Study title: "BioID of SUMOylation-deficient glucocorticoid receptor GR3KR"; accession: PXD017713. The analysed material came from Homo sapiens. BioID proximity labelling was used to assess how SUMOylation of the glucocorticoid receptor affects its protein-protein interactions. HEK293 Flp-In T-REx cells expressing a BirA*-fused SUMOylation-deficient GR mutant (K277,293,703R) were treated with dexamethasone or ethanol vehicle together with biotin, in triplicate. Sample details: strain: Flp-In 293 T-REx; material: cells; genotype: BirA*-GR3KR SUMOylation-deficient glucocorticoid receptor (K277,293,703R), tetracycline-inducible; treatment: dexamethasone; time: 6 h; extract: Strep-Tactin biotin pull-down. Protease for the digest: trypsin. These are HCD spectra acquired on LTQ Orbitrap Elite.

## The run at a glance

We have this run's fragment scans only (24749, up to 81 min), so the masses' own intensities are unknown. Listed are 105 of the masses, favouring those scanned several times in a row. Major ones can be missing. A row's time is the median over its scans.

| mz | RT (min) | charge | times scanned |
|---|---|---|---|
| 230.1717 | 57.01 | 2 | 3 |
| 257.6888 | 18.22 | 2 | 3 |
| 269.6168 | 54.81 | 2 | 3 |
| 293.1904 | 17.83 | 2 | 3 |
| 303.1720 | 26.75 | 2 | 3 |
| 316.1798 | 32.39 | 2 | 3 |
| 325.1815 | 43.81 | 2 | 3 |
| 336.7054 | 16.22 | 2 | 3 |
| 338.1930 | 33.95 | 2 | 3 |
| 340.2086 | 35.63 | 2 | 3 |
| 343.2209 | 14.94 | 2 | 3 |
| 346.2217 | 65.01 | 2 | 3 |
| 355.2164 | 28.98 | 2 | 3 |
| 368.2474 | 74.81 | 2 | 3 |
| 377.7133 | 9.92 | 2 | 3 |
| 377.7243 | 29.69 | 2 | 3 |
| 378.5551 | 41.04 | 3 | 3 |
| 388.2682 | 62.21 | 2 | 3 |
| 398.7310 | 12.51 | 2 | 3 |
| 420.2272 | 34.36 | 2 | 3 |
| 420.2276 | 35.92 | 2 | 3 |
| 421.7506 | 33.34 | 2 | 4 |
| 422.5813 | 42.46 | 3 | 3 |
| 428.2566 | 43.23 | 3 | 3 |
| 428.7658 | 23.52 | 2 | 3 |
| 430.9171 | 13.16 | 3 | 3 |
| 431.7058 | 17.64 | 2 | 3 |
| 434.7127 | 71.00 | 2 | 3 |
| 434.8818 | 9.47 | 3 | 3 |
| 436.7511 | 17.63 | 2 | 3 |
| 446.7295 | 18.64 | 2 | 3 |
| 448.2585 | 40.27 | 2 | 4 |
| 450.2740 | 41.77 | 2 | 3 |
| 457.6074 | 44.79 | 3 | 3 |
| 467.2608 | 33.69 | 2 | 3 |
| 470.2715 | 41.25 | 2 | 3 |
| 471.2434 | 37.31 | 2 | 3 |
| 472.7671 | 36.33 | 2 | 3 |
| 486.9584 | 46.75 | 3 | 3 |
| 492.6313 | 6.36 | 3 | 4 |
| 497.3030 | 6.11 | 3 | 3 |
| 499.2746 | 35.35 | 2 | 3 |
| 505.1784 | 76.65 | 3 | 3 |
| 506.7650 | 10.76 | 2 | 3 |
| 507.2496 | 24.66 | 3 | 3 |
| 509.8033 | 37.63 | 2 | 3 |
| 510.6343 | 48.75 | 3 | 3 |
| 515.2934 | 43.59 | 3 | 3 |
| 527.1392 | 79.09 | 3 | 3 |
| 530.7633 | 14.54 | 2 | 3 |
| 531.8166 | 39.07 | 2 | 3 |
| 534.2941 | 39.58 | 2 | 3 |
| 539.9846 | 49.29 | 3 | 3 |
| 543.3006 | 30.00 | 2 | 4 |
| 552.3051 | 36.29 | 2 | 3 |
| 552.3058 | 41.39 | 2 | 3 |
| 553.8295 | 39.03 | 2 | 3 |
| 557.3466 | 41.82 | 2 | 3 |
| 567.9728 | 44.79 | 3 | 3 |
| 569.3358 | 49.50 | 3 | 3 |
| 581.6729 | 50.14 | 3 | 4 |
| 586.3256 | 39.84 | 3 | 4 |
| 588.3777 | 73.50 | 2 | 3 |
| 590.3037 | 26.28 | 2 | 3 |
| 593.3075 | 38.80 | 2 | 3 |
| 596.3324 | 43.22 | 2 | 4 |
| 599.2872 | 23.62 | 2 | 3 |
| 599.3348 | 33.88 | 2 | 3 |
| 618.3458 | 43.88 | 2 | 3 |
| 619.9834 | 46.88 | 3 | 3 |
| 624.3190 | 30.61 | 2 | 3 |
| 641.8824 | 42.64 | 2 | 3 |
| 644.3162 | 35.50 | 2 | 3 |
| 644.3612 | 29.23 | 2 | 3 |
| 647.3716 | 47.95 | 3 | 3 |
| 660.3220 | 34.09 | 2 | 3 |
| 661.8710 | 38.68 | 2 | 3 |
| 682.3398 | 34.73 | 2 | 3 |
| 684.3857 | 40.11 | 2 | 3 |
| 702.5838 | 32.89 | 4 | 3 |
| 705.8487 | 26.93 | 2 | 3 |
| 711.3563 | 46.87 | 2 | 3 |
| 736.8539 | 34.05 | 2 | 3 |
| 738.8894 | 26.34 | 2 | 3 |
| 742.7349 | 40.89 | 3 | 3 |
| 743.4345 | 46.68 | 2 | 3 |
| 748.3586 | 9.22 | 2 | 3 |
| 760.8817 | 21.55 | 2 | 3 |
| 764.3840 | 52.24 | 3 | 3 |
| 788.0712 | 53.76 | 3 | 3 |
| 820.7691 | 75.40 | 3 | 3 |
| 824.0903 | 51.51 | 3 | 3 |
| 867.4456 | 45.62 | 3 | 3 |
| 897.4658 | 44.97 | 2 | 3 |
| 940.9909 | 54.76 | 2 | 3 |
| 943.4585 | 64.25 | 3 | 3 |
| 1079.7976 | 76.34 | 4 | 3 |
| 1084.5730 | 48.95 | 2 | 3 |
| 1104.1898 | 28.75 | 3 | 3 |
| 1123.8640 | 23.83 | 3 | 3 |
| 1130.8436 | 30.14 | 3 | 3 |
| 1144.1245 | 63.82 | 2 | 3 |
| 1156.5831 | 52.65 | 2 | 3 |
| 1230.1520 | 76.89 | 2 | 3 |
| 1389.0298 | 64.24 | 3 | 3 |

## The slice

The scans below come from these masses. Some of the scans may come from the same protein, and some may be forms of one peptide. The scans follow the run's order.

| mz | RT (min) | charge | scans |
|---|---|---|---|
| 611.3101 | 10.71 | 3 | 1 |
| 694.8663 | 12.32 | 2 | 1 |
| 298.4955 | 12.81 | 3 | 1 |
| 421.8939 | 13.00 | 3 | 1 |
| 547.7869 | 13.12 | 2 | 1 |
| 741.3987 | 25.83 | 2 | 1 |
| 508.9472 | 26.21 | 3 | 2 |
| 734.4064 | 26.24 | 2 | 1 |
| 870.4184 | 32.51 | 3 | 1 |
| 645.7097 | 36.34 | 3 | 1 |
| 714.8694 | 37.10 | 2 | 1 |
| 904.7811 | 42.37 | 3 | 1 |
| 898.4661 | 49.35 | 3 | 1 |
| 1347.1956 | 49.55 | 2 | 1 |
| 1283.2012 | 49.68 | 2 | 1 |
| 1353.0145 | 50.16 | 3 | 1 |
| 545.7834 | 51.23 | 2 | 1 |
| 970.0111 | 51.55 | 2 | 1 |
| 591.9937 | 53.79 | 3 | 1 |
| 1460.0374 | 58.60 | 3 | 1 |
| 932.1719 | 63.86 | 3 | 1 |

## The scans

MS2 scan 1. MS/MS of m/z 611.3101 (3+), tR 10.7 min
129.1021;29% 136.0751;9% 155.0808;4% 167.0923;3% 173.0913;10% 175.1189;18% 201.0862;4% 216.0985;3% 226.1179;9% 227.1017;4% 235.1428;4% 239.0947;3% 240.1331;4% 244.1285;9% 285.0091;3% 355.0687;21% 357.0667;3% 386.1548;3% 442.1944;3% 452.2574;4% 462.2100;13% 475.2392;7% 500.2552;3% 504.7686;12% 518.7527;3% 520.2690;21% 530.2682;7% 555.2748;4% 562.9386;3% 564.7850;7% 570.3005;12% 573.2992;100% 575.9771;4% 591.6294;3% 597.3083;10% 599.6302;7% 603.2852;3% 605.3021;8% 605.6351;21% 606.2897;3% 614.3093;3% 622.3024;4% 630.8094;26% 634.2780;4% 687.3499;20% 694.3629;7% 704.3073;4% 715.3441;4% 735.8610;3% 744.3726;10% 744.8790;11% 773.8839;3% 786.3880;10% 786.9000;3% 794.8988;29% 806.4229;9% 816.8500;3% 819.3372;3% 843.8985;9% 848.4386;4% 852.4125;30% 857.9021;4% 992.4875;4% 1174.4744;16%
Possible identities:
* KDTNIDHGQPRPPSNR | 0.99
From: Transcription intermediary factor 1-alpha (TRIM24, O15164)
Fragment ions: 173.0913 b3++, 175.1189 y1, 216.0985 int TN, 226.1179 b2-H2O, 227.1017 b2-NH3, 244.1285 b2, 442.1944 b4-NH3, 504.7686 y9++, 530.2682 y14+++, 555.2748 b5-NH3, 564.7850 y10-NH3++, 570.3005 y5, 573.2992 y10++, 605.3021 parent-H2O+++, 605.6351 parent-NH3+++, 622.3024 y11-NH3++, 630.8094 y11++, 687.3499 y12++, 735.8610 y13-NH3++, 744.3726 y13++, 744.8790 y13++ M+1, 786.3880 y14-NH3++, 794.8988 y14++, 806.4229 y7-NH3, 843.8985 y15-NH3++, 852.4125 y15++

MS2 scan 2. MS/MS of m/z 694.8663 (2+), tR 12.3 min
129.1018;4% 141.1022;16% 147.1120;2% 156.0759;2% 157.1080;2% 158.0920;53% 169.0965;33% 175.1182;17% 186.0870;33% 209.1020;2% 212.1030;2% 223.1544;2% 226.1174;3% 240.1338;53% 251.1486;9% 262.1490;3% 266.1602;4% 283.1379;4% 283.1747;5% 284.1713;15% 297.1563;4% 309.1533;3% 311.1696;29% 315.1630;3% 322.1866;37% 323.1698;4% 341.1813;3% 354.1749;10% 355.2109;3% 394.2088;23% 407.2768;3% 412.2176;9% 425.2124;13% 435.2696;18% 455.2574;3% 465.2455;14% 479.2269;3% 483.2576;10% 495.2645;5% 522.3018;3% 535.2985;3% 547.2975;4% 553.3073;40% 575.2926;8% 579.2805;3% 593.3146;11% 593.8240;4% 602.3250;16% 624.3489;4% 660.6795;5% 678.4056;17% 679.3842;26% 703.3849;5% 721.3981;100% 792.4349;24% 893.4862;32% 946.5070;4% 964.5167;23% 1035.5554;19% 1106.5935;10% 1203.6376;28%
Possible identities:
* [+57.0215]-GAPAAATAPAPTAHK | 0.70
* anything else | 0.30
From: Histone H1.10 (H1-10, Q92522), if the peptide is right
Fragment ions: 129.1018 y1-H2O, 141.1022 int AP-CO, 147.1120 y1, 158.0920 a2, 169.0965 int AP, 186.0870 b2, 209.1020 int AH, 240.1338 int APA, 266.1602 y2-H2O, 283.1379 b3, 284.1713 y2, 311.1696 int APAA, 315.1630 int AAAT, 341.1813 int ATAP, 354.1749 b4, 355.2109 y3, 412.2176 int PAAAT, 425.2124 b5, 483.2576 int PAAATA, 535.2985 y5-H2O, 553.3073 y5, 575.2926 int PAPTAH, 579.2805 b7-H2O, 593.3146 y13-H2O++, 602.3250 y13++, 624.3489 y6, 703.3849 y7-H2O, 721.3981 y7, 792.4349 y8, 893.4862 y9, 946.5070 y10-H2O, 964.5167 y10, 1035.5554 y11, 1106.5935 y12, 1203.6376 y13

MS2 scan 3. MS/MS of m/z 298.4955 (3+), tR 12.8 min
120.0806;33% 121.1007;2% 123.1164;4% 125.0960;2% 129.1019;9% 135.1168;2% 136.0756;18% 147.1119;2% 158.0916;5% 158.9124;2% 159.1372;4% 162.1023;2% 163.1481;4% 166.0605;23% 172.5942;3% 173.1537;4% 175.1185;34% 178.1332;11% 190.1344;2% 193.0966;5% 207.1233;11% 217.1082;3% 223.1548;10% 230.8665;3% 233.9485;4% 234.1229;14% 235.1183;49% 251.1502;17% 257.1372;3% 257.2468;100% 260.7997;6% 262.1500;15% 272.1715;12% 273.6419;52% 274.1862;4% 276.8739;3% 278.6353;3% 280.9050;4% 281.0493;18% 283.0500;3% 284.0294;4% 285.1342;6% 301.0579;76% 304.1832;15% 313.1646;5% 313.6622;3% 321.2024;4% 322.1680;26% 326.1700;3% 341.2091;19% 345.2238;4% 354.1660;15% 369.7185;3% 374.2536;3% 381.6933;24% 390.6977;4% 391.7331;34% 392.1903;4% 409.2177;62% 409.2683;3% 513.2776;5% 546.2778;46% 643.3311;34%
Possible identities:
* LHPHFSR | 0.99
From: Hexokinase HKDC1 (HKDC1, Q2TB90) (or a close relative)
Fragment ions: 120.0806 immonium F, 158.0916 y1-NH3, 175.1185 y1, 207.1233 int HP-CO, 223.1548 a2, 235.1183 int HP, 251.1502 b2, 257.1372 int HF-CO, 260.7997 y6+++, 262.1500 y2, 273.6419 y4++, 285.1342 int HF, 313.1646 y5-H2O++, 322.1680 y5++, 381.6933 y6-H2O++, 390.6977 y6++, 392.1903 y3-NH3, 409.2177 y3, 546.2778 y4, 643.3311 y5

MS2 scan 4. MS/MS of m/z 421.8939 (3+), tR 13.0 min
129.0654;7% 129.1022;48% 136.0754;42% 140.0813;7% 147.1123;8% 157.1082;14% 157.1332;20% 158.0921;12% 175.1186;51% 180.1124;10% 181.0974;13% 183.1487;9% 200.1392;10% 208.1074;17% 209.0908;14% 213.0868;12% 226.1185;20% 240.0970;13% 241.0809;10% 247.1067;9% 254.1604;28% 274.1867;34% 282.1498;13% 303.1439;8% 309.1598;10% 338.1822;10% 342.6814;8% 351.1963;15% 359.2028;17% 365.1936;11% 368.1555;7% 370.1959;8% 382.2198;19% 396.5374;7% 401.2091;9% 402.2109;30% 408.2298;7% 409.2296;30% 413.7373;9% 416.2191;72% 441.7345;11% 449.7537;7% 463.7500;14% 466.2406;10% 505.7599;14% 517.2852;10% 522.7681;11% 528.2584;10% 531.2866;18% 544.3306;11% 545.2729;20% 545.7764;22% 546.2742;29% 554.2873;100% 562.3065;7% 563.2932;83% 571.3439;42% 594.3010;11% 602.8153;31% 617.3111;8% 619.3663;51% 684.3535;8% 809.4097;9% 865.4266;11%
Possible identities:
* RPQYRPQYR | 0.99
From: Y-box-binding protein 3 (YBX3, P16989)
Fragment ions: 136.0754 immonium Y, 157.1082 y1-H2O, 158.0921 y1-NH3, 175.1186 y1, 226.1185 int PQ, 254.1604 b2, 282.1498 y4++, 338.1822 y2, 342.6814 b5-NH3++, 351.1963 b5++, 365.1936 b3-NH3, 382.2198 b3, 416.2191 parent-NH3+++, 441.7345 y6++, 463.7500 b7++, 466.2406 y3, 505.7599 y7++, 528.2584 b4-NH3, 545.7764 y8-NH3++, 546.2742 y8-NH3++ M+1, 554.2873 y8++, 563.2932 y4, 684.3535 b5-NH3, 865.4266 y6-NH3

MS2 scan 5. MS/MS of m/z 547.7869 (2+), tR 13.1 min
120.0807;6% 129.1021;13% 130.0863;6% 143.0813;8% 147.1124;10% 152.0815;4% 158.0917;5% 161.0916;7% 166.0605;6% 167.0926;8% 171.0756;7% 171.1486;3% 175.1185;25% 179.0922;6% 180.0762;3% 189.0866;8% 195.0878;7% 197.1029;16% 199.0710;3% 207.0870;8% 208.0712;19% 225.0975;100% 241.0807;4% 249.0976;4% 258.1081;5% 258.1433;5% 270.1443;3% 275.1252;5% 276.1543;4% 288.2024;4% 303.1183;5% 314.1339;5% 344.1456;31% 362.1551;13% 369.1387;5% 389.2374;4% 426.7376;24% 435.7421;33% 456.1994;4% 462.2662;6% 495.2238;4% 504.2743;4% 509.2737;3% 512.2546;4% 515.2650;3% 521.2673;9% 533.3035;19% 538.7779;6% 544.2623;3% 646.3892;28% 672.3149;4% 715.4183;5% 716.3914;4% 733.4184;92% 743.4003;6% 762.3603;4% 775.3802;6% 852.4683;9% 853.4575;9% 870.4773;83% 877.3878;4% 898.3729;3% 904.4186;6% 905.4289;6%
Possible identities:
* SHHSLASSLR | 0.99
From: Segment polarity protein dishevelled homolog DVL-3 (DVL3, Q92997)
Fragment ions: 158.0917 y1-NH3, 175.1185 y1, 197.1029 a2, 207.0870 b2-H2O, 225.0975 b2, 275.1252 int HH, 288.2024 y2, 344.1456 b3-H2O, 362.1551 b3, 426.7376 y8-H2O++, 435.7421 y8++, 462.2662 y4, 504.2743 y9++, 533.3035 y5, 538.7779 parent-H2O++, 544.2623 b5-H2O, 646.3892 y6, 716.3914 y7-NH3, 733.4184 y7, 852.4683 y8-H2O, 853.4575 y8-NH3, 870.4773 y8

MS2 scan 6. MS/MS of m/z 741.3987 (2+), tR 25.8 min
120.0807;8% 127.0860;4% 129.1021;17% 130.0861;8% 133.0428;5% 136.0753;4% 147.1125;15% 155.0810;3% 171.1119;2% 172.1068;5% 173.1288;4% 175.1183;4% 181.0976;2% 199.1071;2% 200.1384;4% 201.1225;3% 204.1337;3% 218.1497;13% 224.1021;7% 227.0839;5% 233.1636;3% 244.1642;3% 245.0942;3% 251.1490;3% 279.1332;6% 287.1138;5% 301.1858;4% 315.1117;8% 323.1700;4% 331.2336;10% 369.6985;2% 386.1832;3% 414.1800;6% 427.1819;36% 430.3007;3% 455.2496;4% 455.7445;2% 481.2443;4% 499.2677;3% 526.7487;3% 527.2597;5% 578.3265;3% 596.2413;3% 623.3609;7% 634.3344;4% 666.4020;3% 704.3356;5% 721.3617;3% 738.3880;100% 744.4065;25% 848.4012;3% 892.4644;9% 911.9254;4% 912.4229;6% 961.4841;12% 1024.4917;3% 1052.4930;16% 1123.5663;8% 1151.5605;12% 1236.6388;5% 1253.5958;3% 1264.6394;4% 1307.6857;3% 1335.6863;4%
Possible identities:
* [+57.0215]-RPGAALDPGC[+57.0215]VLAK | 0.30
* anything else | 0.70
From: Acetyl-CoA carboxylase 1 (ACACA, Q13085), if the peptide is right
Fragment ions: 127.0860 int PG-CO, 129.1021 y1-H2O, 130.0861 y1-NH3, 133.0428 immonium C(cam), 147.1125 y1, 155.0810 int PG, 200.1384 y2-H2O, 201.1225 y2-NH3, 218.1497 y2, 315.1117 int PGC[+57.0215], 331.2336 y3, 369.6985 b7++, 414.1800 int PGC[+57.0215]V, 430.3007 y4, 526.7487 b10++, 527.2597 int PGC[+57.0215]VL, 623.3609 b6, 721.3617 b7-NH3, 738.3880 b7, 744.4065 y7, 892.4644 b9, 1024.4917 a10, 1052.4930 b10, 1123.5663 a11, 1151.5605 b11, 1264.6394 b12, 1307.6857 a13, 1335.6863 b13

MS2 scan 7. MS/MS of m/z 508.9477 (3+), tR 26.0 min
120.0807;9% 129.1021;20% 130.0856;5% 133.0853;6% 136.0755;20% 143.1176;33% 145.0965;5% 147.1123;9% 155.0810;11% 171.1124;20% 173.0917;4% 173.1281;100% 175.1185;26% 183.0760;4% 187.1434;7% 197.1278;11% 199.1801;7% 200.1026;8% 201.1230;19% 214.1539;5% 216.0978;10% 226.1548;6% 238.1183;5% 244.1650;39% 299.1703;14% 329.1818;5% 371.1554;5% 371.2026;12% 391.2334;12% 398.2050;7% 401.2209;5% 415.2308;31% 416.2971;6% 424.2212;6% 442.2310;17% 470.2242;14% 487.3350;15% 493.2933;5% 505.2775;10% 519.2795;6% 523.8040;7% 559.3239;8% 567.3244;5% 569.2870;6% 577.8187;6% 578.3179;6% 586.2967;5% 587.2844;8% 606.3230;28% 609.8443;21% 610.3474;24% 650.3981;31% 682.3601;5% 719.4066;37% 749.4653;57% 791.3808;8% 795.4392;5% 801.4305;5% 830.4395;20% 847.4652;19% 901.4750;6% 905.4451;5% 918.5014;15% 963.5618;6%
Possible identities:
* RVDPVYIH[+57.0215]LAER | 0.40
* anything else | 0.60
From: Acetyl-CoA carboxylase 1 (ACACA, Q13085), if the peptide is right
Fragment ions: 120.0807 b2-NH3++, 136.0755 immonium Y, 175.1185 y1, 371.2026 b3, 519.2795 b8++, 567.3244 b5, 577.8187 y9++, 578.3179 y9++ M+1, 682.3601 y5, 795.4392 y6

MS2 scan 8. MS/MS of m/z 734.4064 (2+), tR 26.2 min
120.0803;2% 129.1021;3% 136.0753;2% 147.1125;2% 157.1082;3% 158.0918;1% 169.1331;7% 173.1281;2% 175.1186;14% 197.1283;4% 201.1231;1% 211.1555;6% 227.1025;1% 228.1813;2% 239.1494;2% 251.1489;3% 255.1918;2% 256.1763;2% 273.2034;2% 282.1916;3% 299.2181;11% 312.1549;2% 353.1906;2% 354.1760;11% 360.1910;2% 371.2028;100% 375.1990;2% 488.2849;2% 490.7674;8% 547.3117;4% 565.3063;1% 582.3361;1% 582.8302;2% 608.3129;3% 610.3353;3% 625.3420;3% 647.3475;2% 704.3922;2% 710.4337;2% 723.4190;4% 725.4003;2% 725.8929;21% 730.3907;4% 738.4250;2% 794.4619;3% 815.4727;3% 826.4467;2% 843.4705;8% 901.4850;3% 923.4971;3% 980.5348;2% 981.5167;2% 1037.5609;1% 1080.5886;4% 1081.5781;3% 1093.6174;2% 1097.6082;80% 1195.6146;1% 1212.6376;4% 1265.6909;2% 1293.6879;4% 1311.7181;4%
Possible identities:
* RVDPVYIHLAER | 0.99
From: Acetyl-CoA carboxylase 1 (ACACA, Q13085)
Fragment ions: 136.0753 immonium Y, 157.1082 y1-H2O, 158.0918 y1-NH3, 169.1331 int PV-CO, 175.1186 y1, 197.1283 int PV, 228.1813 a2, 239.1494 b2-NH3, 251.1489 int IH, 256.1763 b2, 312.1549 int VDP, 353.1906 b3-H2O, 354.1760 b3-NH3, 360.1910 int PVY, 371.2028 b3, 375.1990 y3, 488.2849 y4, 490.7674 b8++, 547.3117 b9++, 582.8302 b10++, 608.3129 y5-NH3, 610.3353 int PVYIH, 625.3420 y5, 647.3475 b11++, 723.4190 int PVYIHL, 725.4003 parent-H2O++, 725.8929 parent-NH3++, 730.3907 b6, 738.4250 y6, 815.4727 a7, 826.4467 b7-NH3, 843.4705 b7, 901.4850 y7, 980.5348 b8, 1080.5886 y9-NH3, 1093.6174 b9, 1097.6082 y9, 1195.6146 y10-NH3, 1212.6376 y10, 1293.6879 b11, 1311.7181 y11

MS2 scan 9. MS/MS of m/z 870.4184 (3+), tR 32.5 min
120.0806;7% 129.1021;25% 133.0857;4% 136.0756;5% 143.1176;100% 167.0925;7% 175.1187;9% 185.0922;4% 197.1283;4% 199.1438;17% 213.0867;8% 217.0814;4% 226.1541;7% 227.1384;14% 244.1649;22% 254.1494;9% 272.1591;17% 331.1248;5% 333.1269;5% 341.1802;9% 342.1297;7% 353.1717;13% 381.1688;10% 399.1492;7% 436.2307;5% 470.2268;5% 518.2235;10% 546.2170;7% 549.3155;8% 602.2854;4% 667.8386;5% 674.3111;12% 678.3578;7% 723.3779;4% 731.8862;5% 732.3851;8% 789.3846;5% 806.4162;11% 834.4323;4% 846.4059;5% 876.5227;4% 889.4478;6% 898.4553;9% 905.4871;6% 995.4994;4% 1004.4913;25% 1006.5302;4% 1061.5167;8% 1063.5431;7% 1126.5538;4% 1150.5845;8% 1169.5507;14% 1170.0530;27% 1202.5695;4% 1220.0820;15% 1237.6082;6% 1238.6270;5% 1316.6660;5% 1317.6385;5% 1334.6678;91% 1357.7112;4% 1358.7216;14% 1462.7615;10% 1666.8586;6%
Possible identities:
* [+57.0215]-ITSENPDEGFKPSSGTVQELNFR | 0.85
* anything else | 0.15
From: Acetyl-CoA carboxylase 1 (ACACA, Q13085) (or a close relative)
Fragment ions: 120.0806 immonium F, 143.1176 a1, 175.1187 y1, 185.0922 int PS, 213.0867 int PD, 217.0814 int SE, 226.1541 int KP, 244.1649 a2, 254.1494 b2-H2O, 272.1591 b2, 331.1248 int SEN, 341.1802 b3-H2O, 342.1297 int PDE, 399.1492 int PDEG, 436.2307 y3, 470.2268 b4-H2O, 546.2170 int PDEGF, 549.3155 y4, 602.2854 b5, 667.8386 y12++, 674.3111 int PDEGFK, 678.3578 y5, 723.3779 y13-NH3++, 731.8862 y13++, 732.3851 y13++ M+1, 789.3846 y6-NH3, 806.4162 y6, 889.4478 y16-H2O++, 898.4553 y16++, 905.4871 y7, 1004.4913 y18++, 1006.5302 y8, 1061.5167 y19++, 1063.5431 y9, 1150.5845 y10, 1169.5507 y21++, 1170.0530 y21++ M+1, 1220.0820 y22++, 1237.6082 y11, 1316.6660 y12-H2O, 1317.6385 y12-NH3, 1334.6678 y12, 1462.7615 y13, 1666.8586 y15

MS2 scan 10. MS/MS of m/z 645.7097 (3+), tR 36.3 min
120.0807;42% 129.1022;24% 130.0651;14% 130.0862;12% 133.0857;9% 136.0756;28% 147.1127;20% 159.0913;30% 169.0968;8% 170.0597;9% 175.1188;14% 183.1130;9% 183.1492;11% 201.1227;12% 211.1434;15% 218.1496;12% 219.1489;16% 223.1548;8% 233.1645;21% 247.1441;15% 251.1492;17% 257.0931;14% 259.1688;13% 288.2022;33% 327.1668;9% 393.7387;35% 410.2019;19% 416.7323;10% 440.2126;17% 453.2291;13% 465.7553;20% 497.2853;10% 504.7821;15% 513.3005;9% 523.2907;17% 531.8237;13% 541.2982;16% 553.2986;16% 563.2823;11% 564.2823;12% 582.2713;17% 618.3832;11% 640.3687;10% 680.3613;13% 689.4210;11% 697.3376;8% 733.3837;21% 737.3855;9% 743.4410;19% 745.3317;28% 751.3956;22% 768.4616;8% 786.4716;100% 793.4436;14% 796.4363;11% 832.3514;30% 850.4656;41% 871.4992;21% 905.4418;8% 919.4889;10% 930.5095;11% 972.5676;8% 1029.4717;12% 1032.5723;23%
Possible identities:
* IPPSSAPTVLSVPAGTTIVK | 0.90
From: Host cell factor 1 (HCFC1, P51610)
Fragment ions: 129.1022 y1-H2O, 130.0862 y1-NH3, 147.1127 y1, 183.1492 a2, 211.1434 b2, 327.1668 int PAGT, 393.7387 y8++, 440.2126 int PPSSA, 541.2982 int PAGTTI, 553.2986 b6, 618.3832 y6, 689.4210 y7, 733.3837 b8-H2O, 751.3956 b8, 768.4616 y8-H2O, 786.4716 y8, 850.4656 b9, 972.5676 y10, 1032.5723 b11-H2O

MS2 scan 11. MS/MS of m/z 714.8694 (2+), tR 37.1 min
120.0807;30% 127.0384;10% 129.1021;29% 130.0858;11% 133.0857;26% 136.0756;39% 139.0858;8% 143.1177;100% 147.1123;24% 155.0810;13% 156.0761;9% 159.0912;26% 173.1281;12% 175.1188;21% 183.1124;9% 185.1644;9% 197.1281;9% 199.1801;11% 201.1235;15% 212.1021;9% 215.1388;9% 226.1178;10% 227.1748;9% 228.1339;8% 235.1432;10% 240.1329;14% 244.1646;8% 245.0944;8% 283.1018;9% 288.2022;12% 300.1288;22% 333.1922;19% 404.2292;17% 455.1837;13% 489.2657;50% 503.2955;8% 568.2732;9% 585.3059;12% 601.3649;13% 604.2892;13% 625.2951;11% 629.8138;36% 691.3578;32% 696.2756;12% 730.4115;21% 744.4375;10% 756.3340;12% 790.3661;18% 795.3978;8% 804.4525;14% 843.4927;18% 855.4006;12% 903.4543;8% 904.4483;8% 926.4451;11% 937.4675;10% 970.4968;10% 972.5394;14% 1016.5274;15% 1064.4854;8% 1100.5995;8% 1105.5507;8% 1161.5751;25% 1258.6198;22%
Possible identities:
* [+57.0215]-LPGGNEIGMVAWK | 0.90
From: Acetyl-CoA carboxylase 1 (ACACA, Q13085)
Fragment ions: 129.1021 y1-H2O, 130.0858 y1-NH3, 143.1177 a1, 147.1123 y1, 159.0912 immonium W, 212.1021 int PGG, 333.1922 y2, 404.2292 y3, 503.2955 y4, 568.2732 int PGGNEI, 625.2951 b6, 629.8138 y12++, 691.3578 y6, 795.3978 b8, 804.4525 y7, 926.4451 b9, 1161.5751 y11, 1258.6198 y12

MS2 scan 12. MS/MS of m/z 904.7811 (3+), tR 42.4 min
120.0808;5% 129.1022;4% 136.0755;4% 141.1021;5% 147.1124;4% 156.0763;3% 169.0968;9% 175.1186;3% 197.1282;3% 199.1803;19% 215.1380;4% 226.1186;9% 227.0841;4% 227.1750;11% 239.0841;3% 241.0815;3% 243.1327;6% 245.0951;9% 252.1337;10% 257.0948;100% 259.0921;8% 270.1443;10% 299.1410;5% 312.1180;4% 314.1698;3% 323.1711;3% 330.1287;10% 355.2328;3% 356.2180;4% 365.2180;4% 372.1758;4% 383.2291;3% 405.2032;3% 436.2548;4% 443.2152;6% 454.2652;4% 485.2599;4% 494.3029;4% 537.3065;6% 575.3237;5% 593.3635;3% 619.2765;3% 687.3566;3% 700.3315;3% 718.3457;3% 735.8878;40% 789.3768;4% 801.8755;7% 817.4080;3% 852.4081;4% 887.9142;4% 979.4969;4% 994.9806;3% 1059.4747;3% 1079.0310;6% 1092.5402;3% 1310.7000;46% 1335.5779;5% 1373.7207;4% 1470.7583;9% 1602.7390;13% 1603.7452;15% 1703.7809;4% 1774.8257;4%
Possible identities:
* IIEEAPATIATPAVFEH[+57.0215]MEQC[+57.0215]AVK | 0.25
* IIEEAPATIATPAVFEHM[+57.0215]EQC[+57.0215]AVK | 0.10
* anything else | 0.65
Localization is not certain.
From: Acetyl-CoA carboxylase 1 (ACACA, Q13085), if the peptide is right
Fragment ions (best match): 120.0808 immonium F, 129.1022 y1-H2O, 147.1124 y1, 199.1803 a2, 227.1750 b2, 356.2180 b3, 485.2599 b4, 801.8755 y13++, 887.9142 y15++, 994.9806 y17++, 1059.4747 y8, 1079.0310 y19++, 1335.5779 y10, 1602.7390 y13, 1603.7452 y13 M+1, 1703.7809 y14, 1774.8257 y15

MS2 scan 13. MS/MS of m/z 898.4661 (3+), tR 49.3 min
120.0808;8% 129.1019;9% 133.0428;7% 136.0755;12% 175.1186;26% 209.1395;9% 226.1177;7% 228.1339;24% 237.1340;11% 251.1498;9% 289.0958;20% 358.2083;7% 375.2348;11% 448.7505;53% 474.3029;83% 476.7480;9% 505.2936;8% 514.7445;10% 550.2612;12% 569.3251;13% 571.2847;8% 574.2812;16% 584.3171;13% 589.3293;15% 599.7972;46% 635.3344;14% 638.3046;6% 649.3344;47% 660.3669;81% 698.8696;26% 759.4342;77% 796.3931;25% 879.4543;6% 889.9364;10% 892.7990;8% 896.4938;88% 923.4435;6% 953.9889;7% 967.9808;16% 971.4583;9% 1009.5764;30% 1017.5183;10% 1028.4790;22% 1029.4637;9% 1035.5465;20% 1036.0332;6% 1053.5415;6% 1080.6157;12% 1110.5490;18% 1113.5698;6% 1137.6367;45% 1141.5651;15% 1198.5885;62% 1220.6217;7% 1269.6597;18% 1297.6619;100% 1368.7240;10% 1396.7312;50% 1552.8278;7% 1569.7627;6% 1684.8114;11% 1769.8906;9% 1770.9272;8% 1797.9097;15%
Possible identities:
* VQAERPDTMLGVVC[+57.0215]GALHVADVSLR | 0.99
From: Acetyl-CoA carboxylase 1 (ACACA, Q13085)
Fragment ions: 133.0428 immonium C(cam), 175.1186 y1, 209.1395 int HV-CO, 228.1339 b2, 237.1340 int HV, 251.1498 int LH, 289.0958 int C[+57.0215]GA, 358.2083 y3-NH3, 375.2348 y3, 448.7505 y8++, 474.3029 y4, 505.2936 y9++, 514.7445 b9++, 569.3251 y11++, 571.2847 b10++, 584.3171 b5, 589.3293 y5, 599.7972 b11++, 649.3344 b12++, 660.3669 y6, 698.8696 b13++, 759.4342 y7, 796.3931 b7, 892.7990 parent-NH3+++, 896.4938 y8, 967.9808 b18++, 1009.5764 y9, 1017.5183 b19++, 1028.4790 b9, 1080.6157 y10, 1110.5490 b21++, 1113.5698 a10, 1137.6367 y11, 1141.5651 b10, 1198.5885 b11, 1269.6597 a12, 1297.6619 b12, 1368.7240 a13, 1396.7312 b13, 1552.8278 y15, 1684.8114 b16, 1769.8906 a17, 1797.9097 b17

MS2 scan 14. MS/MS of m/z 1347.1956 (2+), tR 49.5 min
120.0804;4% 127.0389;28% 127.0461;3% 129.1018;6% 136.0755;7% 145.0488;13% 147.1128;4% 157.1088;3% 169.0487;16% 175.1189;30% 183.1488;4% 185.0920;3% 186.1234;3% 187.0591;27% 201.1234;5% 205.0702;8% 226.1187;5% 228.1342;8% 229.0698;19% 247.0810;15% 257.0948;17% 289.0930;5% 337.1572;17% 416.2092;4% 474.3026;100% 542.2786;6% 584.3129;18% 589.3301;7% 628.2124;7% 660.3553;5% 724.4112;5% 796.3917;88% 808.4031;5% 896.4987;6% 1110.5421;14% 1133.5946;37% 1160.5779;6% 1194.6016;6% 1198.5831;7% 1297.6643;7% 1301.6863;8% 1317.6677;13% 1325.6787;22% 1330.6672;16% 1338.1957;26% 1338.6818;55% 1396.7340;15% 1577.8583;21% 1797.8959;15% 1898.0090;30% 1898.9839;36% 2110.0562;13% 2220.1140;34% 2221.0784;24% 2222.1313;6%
The same neutral mass as scan 13, in a different charge state and at about the same time. The peaks in common include that scan's b13, b17, b21++, y1, y4, y5, y6 and y8.
Possible identities:
* VQAERPDTMLGVVC[+57.0215]GALHVADVSLR | 0.99
From: Acetyl-CoA carboxylase 1 (ACACA, Q13085)
Fragment ions: 157.1088 y1-H2O, 175.1189 y1, 201.1234 int SL, 228.1342 b2, 474.3026 y4, 584.3129 b5, 589.3301 y5, 660.3553 y6, 796.3917 b7, 896.4987 y8, 1110.5421 b21++, 1133.5946 y21++, 1194.6016 b23-H2O++, 1198.5831 b11, 1297.6643 b12, 1338.1957 parent-H2O++, 1338.6818 parent-NH3++, 1396.7340 b13, 1797.8959 b17, 1898.0090 y18, 2110.0562 y20, 2220.1140 b21

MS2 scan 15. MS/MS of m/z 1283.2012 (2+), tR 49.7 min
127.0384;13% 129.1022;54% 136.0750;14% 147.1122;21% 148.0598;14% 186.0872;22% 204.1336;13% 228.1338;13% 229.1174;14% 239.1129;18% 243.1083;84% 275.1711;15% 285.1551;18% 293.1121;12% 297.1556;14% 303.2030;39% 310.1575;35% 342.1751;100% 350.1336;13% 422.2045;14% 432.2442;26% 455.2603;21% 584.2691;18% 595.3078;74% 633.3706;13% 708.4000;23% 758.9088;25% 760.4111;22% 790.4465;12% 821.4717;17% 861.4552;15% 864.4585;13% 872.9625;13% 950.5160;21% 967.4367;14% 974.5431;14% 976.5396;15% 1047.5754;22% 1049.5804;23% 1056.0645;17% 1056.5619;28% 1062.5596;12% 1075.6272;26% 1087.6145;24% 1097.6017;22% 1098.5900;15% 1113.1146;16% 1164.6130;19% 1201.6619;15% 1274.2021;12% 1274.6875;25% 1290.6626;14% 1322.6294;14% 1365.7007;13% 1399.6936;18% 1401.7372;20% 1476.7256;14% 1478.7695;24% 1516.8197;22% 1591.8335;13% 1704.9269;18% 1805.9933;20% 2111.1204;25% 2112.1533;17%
Possible identities:
* [+57.0215]-GQVLPAHTLLNTVDVELIYEGVK | 0.60
* anything else | 0.40
From: Acetyl-CoA carboxylase 1 (ACACA, Q13085), if the peptide is right
Fragment ions: 129.1022 y1-H2O, 136.0750 immonium Y, 147.1122 y1, 228.1338 int QV, 229.1174 int VE, 239.1129 int HT, 243.1083 b2, 293.1121 int YE, 303.2030 y3, 342.1751 b3, 350.1336 int YEG, 432.2442 y4, 455.2603 b4, 595.3078 y5, 633.3706 int PAHTLL, 708.4000 y6, 758.9088 b14++, 760.4111 b7, 821.4717 y7, 861.4552 b8, 864.4585 b16-NH3++, 872.9625 b16++, 950.5160 y8, 974.5431 b9, 1047.5754 y19-NH3++, 1049.5804 y9, 1056.0645 y19++, 1056.5619 y19++ M+1, 1087.6145 b10, 1164.6130 y10, 1201.6619 b11, 1274.2021 parent-H2O++, 1274.6875 parent-NH3++, 1478.7695 y13, 1516.8197 b14, 1591.8335 y14, 1704.9269 y15, 1805.9933 y16, 2111.1204 y19

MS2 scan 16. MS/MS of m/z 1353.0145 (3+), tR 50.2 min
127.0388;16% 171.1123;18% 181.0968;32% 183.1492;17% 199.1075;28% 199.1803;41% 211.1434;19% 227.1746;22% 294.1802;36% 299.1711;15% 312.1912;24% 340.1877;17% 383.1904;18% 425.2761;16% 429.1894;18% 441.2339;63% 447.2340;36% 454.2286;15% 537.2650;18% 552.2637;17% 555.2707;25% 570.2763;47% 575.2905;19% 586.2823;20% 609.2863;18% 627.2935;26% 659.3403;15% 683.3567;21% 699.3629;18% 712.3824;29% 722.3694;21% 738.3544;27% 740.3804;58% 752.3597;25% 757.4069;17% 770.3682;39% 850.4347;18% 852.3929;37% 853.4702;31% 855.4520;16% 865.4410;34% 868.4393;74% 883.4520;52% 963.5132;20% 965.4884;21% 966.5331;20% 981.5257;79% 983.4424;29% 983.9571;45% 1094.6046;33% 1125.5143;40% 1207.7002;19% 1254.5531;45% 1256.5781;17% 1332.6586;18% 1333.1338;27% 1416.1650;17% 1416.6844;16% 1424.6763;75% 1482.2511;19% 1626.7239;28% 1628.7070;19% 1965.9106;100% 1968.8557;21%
Possible identities: none found

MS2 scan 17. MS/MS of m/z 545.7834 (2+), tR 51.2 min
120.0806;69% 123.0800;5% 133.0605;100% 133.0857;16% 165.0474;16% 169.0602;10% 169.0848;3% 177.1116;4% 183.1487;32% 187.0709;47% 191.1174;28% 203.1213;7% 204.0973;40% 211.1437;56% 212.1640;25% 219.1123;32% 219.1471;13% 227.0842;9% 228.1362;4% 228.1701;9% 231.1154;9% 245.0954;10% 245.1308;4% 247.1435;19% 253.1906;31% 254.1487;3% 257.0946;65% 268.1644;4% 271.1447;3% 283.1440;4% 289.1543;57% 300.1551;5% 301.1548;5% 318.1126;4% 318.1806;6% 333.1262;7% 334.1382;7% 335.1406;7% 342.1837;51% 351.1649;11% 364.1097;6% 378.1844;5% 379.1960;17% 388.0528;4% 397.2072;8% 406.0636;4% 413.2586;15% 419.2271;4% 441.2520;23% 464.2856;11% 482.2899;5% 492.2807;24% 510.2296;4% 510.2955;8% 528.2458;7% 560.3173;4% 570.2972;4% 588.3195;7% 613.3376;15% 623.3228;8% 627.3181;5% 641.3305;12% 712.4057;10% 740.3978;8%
Possible identities:
* EGLPLMVFAN | 0.99
From: Acetyl-CoA carboxylase 1 (ACACA, Q13085)
Fragment ions: 120.0806 immonium F, 133.0605 y1, 169.0602 b2-H2O, 187.0709 b2, 204.0973 y2, 268.1644 int GLP, 300.1551 b3, 318.1806 int VFA, 334.1382 y3-NH3, 342.1837 int PLM, 351.1649 y3, 378.1844 int MVF, 379.1960 b4-H2O, 397.2072 b4, 441.2520 int PLMV, 492.2807 b5-H2O, 510.2955 b5, 588.3195 int PLMVF, 613.3376 a6, 623.3228 b6-H2O, 641.3305 b6, 712.4057 a7, 740.3978 b7

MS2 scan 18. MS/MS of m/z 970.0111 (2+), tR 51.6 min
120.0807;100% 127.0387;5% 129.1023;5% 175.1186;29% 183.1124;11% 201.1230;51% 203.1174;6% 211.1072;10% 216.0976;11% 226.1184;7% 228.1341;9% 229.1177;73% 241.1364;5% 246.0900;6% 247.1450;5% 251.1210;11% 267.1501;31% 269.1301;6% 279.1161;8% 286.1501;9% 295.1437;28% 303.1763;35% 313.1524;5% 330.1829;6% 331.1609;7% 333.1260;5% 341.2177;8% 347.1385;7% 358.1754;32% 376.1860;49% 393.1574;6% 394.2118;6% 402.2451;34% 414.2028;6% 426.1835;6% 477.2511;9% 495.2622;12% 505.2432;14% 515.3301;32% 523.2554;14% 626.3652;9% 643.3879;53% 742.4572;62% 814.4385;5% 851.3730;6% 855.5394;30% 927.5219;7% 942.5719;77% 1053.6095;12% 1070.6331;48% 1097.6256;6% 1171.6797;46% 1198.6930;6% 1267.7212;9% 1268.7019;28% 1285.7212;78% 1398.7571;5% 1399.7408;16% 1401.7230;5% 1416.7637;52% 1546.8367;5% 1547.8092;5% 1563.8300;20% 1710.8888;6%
Possible identities:
* EVFFMNTQSIVQLVQR | 0.99
From: Acetyl-CoA carboxylase 1 (ACACA, Q13085)
Fragment ions: 120.0807 immonium F, 175.1186 y1, 201.1230 a2, 211.1072 b2-H2O, 216.0976 int NT, 228.1341 int VQ, 229.1177 b2, 246.0900 int MN, 247.1450 int VF, 251.1210 int FM-CO, 267.1501 int FF-CO, 279.1161 int FM, 286.1501 y2-NH3, 295.1437 int FF, 303.1763 y2, 341.2177 int IVQ, 347.1385 int MNT, 358.1754 b3-H2O, 376.1860 b3, 393.1574 int FMN, 394.2118 int VFF, 402.2451 y3, 426.1835 int FFM, 495.2622 a4, 505.2432 b4-H2O, 515.3301 y4, 523.2554 b4, 626.3652 y5-NH3, 643.3879 y5, 742.4572 y6, 851.3730 b7-H2O, 855.5394 y7, 942.5719 y8, 1053.6095 y9-NH3, 1070.6331 y9, 1171.6797 y10, 1267.7212 y11-H2O, 1268.7019 y11-NH3, 1285.7212 y11, 1398.7571 y12-H2O, 1399.7408 y12-NH3, 1416.7637 y12, 1563.8300 y13, 1710.8888 y14

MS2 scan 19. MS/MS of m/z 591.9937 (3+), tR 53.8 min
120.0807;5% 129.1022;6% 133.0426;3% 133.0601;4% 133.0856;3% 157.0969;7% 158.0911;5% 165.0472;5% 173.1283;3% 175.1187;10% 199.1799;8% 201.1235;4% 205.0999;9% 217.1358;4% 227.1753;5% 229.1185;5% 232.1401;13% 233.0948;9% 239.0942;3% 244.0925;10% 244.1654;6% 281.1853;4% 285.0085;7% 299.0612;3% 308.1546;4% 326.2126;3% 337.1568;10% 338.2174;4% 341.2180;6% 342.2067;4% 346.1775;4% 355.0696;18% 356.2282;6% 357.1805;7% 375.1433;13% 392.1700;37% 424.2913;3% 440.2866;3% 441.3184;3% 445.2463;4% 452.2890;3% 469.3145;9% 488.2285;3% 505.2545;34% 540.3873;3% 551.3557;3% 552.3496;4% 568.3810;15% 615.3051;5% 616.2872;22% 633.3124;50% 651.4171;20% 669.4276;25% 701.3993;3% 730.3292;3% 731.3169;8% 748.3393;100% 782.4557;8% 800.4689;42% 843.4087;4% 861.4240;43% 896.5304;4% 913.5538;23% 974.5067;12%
Possible identities:
* KNLLVTMLIDQLC[+57.0215]GR | 0.99
From: Acetyl-CoA carboxylase 1 (ACACA, Q13085)
Fragment ions: 133.0426 immonium C(cam), 158.0911 y1-NH3, 173.1283 int VT-CO, 175.1187 y1, 199.1799 int LL-CO, 201.1235 int VT, 205.0999 int TM-CO, 227.1753 int LL, 229.1185 int ID, 232.1401 y2, 233.0948 int TM, 244.0925 int DQ, 326.2126 b6-H2O++, 338.2174 b3-H2O, 341.2180 int NLL, 346.1775 int TML, 356.2282 b3, 375.1433 y3-NH3, 392.1700 y3, 440.2866 int NLLV, 441.3184 a4, 445.2463 int LVTM, 452.2890 b4-NH3, 469.3145 b4, 488.2285 y4-NH3, 505.2545 y4, 540.3873 a5, 551.3557 b5-NH3, 568.3810 b5, 616.2872 y5-NH3, 633.3124 y5, 651.4171 b6-H2O, 669.4276 b6, 730.3292 y6-H2O, 731.3169 y6-NH3, 748.3393 y6, 782.4557 b7-H2O, 800.4689 b7, 843.4087 y7-H2O, 861.4240 y7, 896.5304 b8-NH3, 913.5538 b8, 974.5067 y8

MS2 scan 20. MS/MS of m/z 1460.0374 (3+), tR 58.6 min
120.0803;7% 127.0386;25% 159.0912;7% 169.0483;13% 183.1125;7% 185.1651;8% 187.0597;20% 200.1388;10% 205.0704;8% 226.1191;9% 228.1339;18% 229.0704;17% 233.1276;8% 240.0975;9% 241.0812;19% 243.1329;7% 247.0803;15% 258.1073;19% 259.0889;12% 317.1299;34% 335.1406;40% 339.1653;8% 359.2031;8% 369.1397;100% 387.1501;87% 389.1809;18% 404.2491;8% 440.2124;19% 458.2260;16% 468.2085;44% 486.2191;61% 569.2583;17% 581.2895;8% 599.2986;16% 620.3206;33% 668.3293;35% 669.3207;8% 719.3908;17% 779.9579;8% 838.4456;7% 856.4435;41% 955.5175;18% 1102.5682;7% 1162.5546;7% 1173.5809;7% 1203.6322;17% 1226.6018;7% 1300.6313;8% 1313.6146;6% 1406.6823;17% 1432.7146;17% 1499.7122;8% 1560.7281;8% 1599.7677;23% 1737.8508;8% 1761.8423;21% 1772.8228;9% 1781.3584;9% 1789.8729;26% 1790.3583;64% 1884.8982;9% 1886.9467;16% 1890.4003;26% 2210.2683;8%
Possible identities:
* EEQVISLGPQVAEGEN[+0.9840]VFGVC[+57.0215]HIFASFNDTFVHVTDLSGK | 0.80
* anything else | 0.20
From: Small ribosomal subunit protein uS11 (RPS14, P62263), if the peptide is right
Fragment ions: 120.0803 immonium F, 200.1388 int QV-CO, 226.1191 int PQ, 228.1339 int QV, 240.0975 int EQ-H2O, 241.0812 b2-H2O, 258.1073 int EQ, 259.0889 b2, 317.1299 int GVC[+57.0215], 369.1397 b3-H2O, 387.1501 b3, 404.2491 y4, 458.2260 a4, 468.2085 b4-H2O, 486.2191 b4, 581.2895 b5-H2O, 599.2986 b5, 620.3206 y6, 668.3293 b6-H2O, 669.3207 b6-NH3, 719.3908 y7, 838.4456 b8-H2O, 856.4435 b8, 955.5175 y9, 1102.5682 y10, 1203.6322 y11, 1300.6313 y12-H2O, 1406.6823 y25++, 1432.7146 y13, 1499.7122 y27++, 1599.7677 y29++, 1737.8508 y16, 1761.8423 b32++, 1781.3584 y33-H2O++, 1790.3583 y33++, 1884.8982 y17, 1890.4003 y35++

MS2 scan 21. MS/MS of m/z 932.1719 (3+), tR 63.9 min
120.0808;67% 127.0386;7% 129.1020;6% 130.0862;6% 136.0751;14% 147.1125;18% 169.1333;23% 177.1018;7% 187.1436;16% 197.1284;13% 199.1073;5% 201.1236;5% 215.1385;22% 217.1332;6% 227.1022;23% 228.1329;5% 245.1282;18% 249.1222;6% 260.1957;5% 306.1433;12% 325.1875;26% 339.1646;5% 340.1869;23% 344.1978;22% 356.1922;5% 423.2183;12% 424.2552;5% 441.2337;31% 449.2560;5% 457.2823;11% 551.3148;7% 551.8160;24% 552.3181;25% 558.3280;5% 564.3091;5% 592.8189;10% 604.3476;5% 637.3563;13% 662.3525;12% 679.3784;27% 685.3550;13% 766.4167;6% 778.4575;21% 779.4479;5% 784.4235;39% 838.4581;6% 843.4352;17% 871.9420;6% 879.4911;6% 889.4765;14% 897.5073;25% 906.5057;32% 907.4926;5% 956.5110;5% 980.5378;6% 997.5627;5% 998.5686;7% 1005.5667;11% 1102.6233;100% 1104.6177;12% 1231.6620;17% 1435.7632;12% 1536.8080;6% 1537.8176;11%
Possible identities:
* LTPELTPFVLFTGFEPVQVQQYIK | 0.99
From: PAX-interacting protein 1 (PAXIP1, Q6ZW49)
Fragment ions: 120.0808 immonium F, 129.1020 y1-H2O, 130.0862 y1-NH3, 136.0751 immonium Y, 147.1125 y1, 187.1436 a2, 197.1284 b2-H2O, 199.1073 int TP, 215.1385 b2, 217.1332 int PF-CO, 227.1022 int PE, 228.1329 int VQ, 245.1282 int PF, 249.1222 int FT, 260.1957 y2, 306.1433 int FTG, 325.1875 int PVQ, 340.1869 y5++, 344.1978 int PFV, 356.1922 int QVQ, 423.2183 b4-H2O, 424.2552 int PVQV, 441.2337 b4, 457.2823 int PFVL, 551.3148 y4, 551.8160 y9++, 552.3181 y9++ M+1, 604.3476 int PFVLF, 637.3563 b6-H2O, 662.3525 y5-NH3, 679.3784 y5, 685.3550 int PELTPF, 778.4575 y6, 889.4765 y7-NH3, 906.5057 y7, 980.5378 b9-H2O, 998.5686 b9, 1005.5667 y8, 1102.6233 y9, 1231.6620 y10, 1435.7632 y12, 1536.8080 y13, 1537.8176 y13 M+1

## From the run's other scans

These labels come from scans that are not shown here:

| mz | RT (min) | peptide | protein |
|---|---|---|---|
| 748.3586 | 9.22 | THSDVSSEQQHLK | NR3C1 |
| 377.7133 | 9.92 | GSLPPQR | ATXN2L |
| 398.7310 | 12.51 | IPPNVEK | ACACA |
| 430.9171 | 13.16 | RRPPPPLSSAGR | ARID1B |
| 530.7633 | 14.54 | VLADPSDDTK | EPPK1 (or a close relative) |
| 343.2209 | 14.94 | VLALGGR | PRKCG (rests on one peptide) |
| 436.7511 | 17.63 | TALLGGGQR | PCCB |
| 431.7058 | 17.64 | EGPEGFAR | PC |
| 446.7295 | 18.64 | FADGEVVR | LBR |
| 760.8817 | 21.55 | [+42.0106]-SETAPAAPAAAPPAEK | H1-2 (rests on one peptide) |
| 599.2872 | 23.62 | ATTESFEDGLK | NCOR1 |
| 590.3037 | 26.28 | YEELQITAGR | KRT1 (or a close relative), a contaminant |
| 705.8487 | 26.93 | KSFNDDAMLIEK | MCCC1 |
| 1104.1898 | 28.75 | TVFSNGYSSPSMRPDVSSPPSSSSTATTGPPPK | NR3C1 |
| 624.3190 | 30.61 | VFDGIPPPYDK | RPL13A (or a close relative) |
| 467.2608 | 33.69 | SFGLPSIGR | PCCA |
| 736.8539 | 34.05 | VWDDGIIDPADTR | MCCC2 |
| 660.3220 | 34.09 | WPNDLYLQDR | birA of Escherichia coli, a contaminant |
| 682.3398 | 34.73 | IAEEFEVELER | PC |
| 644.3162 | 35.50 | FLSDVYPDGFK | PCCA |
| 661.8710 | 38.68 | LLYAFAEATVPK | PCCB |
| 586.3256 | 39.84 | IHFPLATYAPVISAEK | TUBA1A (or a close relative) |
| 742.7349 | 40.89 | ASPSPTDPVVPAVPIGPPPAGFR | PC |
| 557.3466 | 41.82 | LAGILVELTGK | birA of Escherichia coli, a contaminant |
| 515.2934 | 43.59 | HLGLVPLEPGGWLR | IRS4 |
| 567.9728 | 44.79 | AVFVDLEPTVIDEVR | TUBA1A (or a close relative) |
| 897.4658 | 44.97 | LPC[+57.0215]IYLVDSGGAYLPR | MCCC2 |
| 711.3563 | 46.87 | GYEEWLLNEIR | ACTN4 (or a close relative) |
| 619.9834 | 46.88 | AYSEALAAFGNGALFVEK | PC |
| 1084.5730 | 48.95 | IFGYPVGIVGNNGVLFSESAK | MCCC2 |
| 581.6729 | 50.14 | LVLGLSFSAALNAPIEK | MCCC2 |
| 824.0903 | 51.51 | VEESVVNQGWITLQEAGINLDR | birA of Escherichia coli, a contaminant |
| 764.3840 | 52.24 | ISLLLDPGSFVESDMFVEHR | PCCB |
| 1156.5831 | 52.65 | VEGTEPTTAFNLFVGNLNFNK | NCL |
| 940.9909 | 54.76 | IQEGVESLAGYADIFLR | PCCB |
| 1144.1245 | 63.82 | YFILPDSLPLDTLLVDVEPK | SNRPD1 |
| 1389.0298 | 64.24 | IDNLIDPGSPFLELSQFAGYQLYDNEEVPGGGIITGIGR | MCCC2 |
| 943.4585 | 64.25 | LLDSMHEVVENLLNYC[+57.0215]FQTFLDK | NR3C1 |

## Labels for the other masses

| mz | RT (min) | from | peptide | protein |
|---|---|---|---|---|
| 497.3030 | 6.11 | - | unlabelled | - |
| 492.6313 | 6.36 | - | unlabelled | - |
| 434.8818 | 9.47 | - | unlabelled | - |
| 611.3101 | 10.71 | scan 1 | KDTNIDHGQPRPPSNR | TRIM24 |
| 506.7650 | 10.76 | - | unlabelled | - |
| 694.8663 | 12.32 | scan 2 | [+57.0215]-GAPAAATAPAPTAHK (uncertain) | H1-10, if the peptide is right |
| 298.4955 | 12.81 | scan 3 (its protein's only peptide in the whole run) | LHPHFSR | HKDC1 (or a close relative) (rests on one peptide) |
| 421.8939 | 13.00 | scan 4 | RPQYRPQYR | YBX3 |
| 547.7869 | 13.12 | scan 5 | SHHSLASSLR | DVL3 |
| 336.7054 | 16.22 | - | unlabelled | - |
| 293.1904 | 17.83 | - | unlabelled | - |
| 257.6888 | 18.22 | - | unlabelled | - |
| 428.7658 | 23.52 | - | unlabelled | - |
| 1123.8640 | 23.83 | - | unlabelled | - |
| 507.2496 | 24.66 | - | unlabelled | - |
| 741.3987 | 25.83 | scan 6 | [+57.0215]-RPGAALDPGC[+57.0215]VLAK (only a guess) | ACACA, if the peptide is right |
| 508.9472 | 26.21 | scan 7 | RVDPVYIH[+57.0215]LAER (only a guess) | ACACA, if the peptide is right |
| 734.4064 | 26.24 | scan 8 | RVDPVYIHLAER | ACACA |
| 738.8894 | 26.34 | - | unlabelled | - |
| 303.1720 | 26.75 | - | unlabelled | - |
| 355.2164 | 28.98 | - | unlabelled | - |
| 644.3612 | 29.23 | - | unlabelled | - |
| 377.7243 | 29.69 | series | probably an ethoxylated polymer, in a series 44.026 Da apart in neutral mass | - |
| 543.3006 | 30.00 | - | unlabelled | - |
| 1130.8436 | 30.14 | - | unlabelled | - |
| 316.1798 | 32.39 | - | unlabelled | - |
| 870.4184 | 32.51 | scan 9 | [+57.0215]-ITSENPDEGFKPSSGTVQELNFR | ACACA (or a close relative) |
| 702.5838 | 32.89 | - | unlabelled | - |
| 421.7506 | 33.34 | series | probably an ethoxylated polymer, in a series 44.026 Da apart in neutral mass | - |
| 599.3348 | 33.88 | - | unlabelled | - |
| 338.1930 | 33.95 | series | probably an ethoxylated polymer, in a series 44.026 Da apart in neutral mass | - |
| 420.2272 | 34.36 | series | probably an ethoxylated polymer, in a series 44.026 Da apart in neutral mass | - |
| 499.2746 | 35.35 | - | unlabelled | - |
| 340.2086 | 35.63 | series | probably an ethoxylated polymer, in a series 44.026 Da apart in neutral mass | - |
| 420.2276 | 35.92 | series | probably an ethoxylated polymer, in a series 44.026 Da apart in neutral mass | - |
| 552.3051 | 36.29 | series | probably an ethoxylated polymer, in a series 44.026 Da apart in neutral mass | - |
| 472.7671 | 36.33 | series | probably an ethoxylated polymer, in a series 44.026 Da apart in neutral mass | - |
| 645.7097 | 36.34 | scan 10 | IPPSSAPTVLSVPAGTTIVK | HCFC1 |
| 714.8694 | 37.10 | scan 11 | [+57.0215]-LPGGNEIGMVAWK | ACACA |
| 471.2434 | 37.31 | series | probably an ethoxylated polymer, in a series 44.026 Da apart in neutral mass | - |
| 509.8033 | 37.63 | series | probably an ethoxylated polymer, in a series 44.026 Da apart in neutral mass | - |
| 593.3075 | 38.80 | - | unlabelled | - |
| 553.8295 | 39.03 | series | probably an ethoxylated polymer, in a series 44.026 Da apart in neutral mass | - |
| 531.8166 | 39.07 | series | probably an ethoxylated polymer, in a series 44.026 Da apart in neutral mass | - |
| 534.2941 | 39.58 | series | probably an ethoxylated polymer, in a series 44.026 Da apart in neutral mass | - |
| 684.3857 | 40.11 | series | probably an ethoxylated polymer, in a series 44.026 Da apart in neutral mass | - |
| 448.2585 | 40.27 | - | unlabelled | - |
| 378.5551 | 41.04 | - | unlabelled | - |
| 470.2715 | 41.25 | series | probably an ethoxylated polymer, in a series 44.026 Da apart in neutral mass | - |
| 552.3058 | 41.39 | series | probably an ethoxylated polymer, in a series 44.026 Da apart in neutral mass | - |
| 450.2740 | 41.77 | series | probably an ethoxylated polymer, in a series 44.026 Da apart in neutral mass | - |
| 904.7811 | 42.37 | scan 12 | IIEEAPATIATPAVFEH[+57.0215]MEQC[+57.0215]AVK (only a guess) | ACACA, if the peptide is right |
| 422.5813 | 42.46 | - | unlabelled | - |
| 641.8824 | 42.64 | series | probably an ethoxylated polymer, in a series 44.026 Da apart in neutral mass | - |
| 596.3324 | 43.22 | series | probably an ethoxylated polymer, in a series 44.026 Da apart in neutral mass | - |
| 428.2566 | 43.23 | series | probably an ethoxylated polymer, in a series 44.026 Da apart in neutral mass | - |
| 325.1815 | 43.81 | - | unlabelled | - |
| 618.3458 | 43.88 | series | probably an ethoxylated polymer, in a series 44.026 Da apart in neutral mass | - |
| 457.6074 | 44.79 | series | probably an ethoxylated polymer, in a series 44.026 Da apart in neutral mass | - |
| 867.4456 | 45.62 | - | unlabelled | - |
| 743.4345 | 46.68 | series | probably an ethoxylated polymer, in a series 44.026 Da apart in neutral mass | - |
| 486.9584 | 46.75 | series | probably an ethoxylated polymer, in a series 44.026 Da apart in neutral mass | - |
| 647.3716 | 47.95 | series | probably an ethoxylated polymer, in a series 44.026 Da apart in neutral mass | - |
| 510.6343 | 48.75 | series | probably an ethoxylated polymer, in a series 44.026 Da apart in neutral mass | - |
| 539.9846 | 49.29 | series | probably an ethoxylated polymer, in a series 44.026 Da apart in neutral mass | - |
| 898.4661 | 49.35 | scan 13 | VQAERPDTMLGVVC[+57.0215]GALHVADVSLR | ACACA |
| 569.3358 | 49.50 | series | probably an ethoxylated polymer, in a series 44.026 Da apart in neutral mass | - |
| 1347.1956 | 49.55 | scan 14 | VQAERPDTMLGVVC[+57.0215]GALHVADVSLR | ACACA |
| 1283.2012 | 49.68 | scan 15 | [+57.0215]-GQVLPAHTLLNTVDVELIYEGVK (uncertain) | ACACA, if the peptide is right |
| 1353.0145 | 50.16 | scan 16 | unlabelled | - |
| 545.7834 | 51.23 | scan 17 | EGLPLMVFAN | ACACA |
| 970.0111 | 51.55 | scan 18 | EVFFMNTQSIVQLVQR | ACACA |
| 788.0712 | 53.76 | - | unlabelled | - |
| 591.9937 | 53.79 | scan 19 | KNLLVTMLIDQLC[+57.0215]GR | ACACA |
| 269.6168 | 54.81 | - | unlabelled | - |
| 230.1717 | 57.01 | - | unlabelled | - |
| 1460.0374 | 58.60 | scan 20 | EEQVISLGPQVAEGEN[+0.9840]VFGVC[+57.0215]HIFASFNDTFVHVTDLSGK (uncertain) | RPS14, if the peptide is right |
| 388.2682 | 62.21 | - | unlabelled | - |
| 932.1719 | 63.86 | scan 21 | LTPELTPFVLFTGFEPVQVQQYIK | PAXIP1 |
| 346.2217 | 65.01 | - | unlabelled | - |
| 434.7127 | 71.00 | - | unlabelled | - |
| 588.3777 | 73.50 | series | probably an ethoxylated polymer, in a series 44.026 Da apart in neutral mass | - |
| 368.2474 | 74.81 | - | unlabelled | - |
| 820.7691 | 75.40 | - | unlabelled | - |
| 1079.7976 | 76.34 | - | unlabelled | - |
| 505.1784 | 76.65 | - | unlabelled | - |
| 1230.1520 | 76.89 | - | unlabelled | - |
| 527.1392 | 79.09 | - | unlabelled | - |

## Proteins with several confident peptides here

- Scans 8, 9, 11, 13, 14, 17, 18 and 19: 7 peptides of Acetyl-CoA carboxylase 1 (ACACA, Q13085). These scans cover residues 510-532, 621-645, 959-974, 1037-1051, 1651-1663, 2036-2045 and 2139-2150 of its 2346 residues. 1 of the peptides could also come from a close relative. Scans 6, 7, 12 and 15 may belong here too.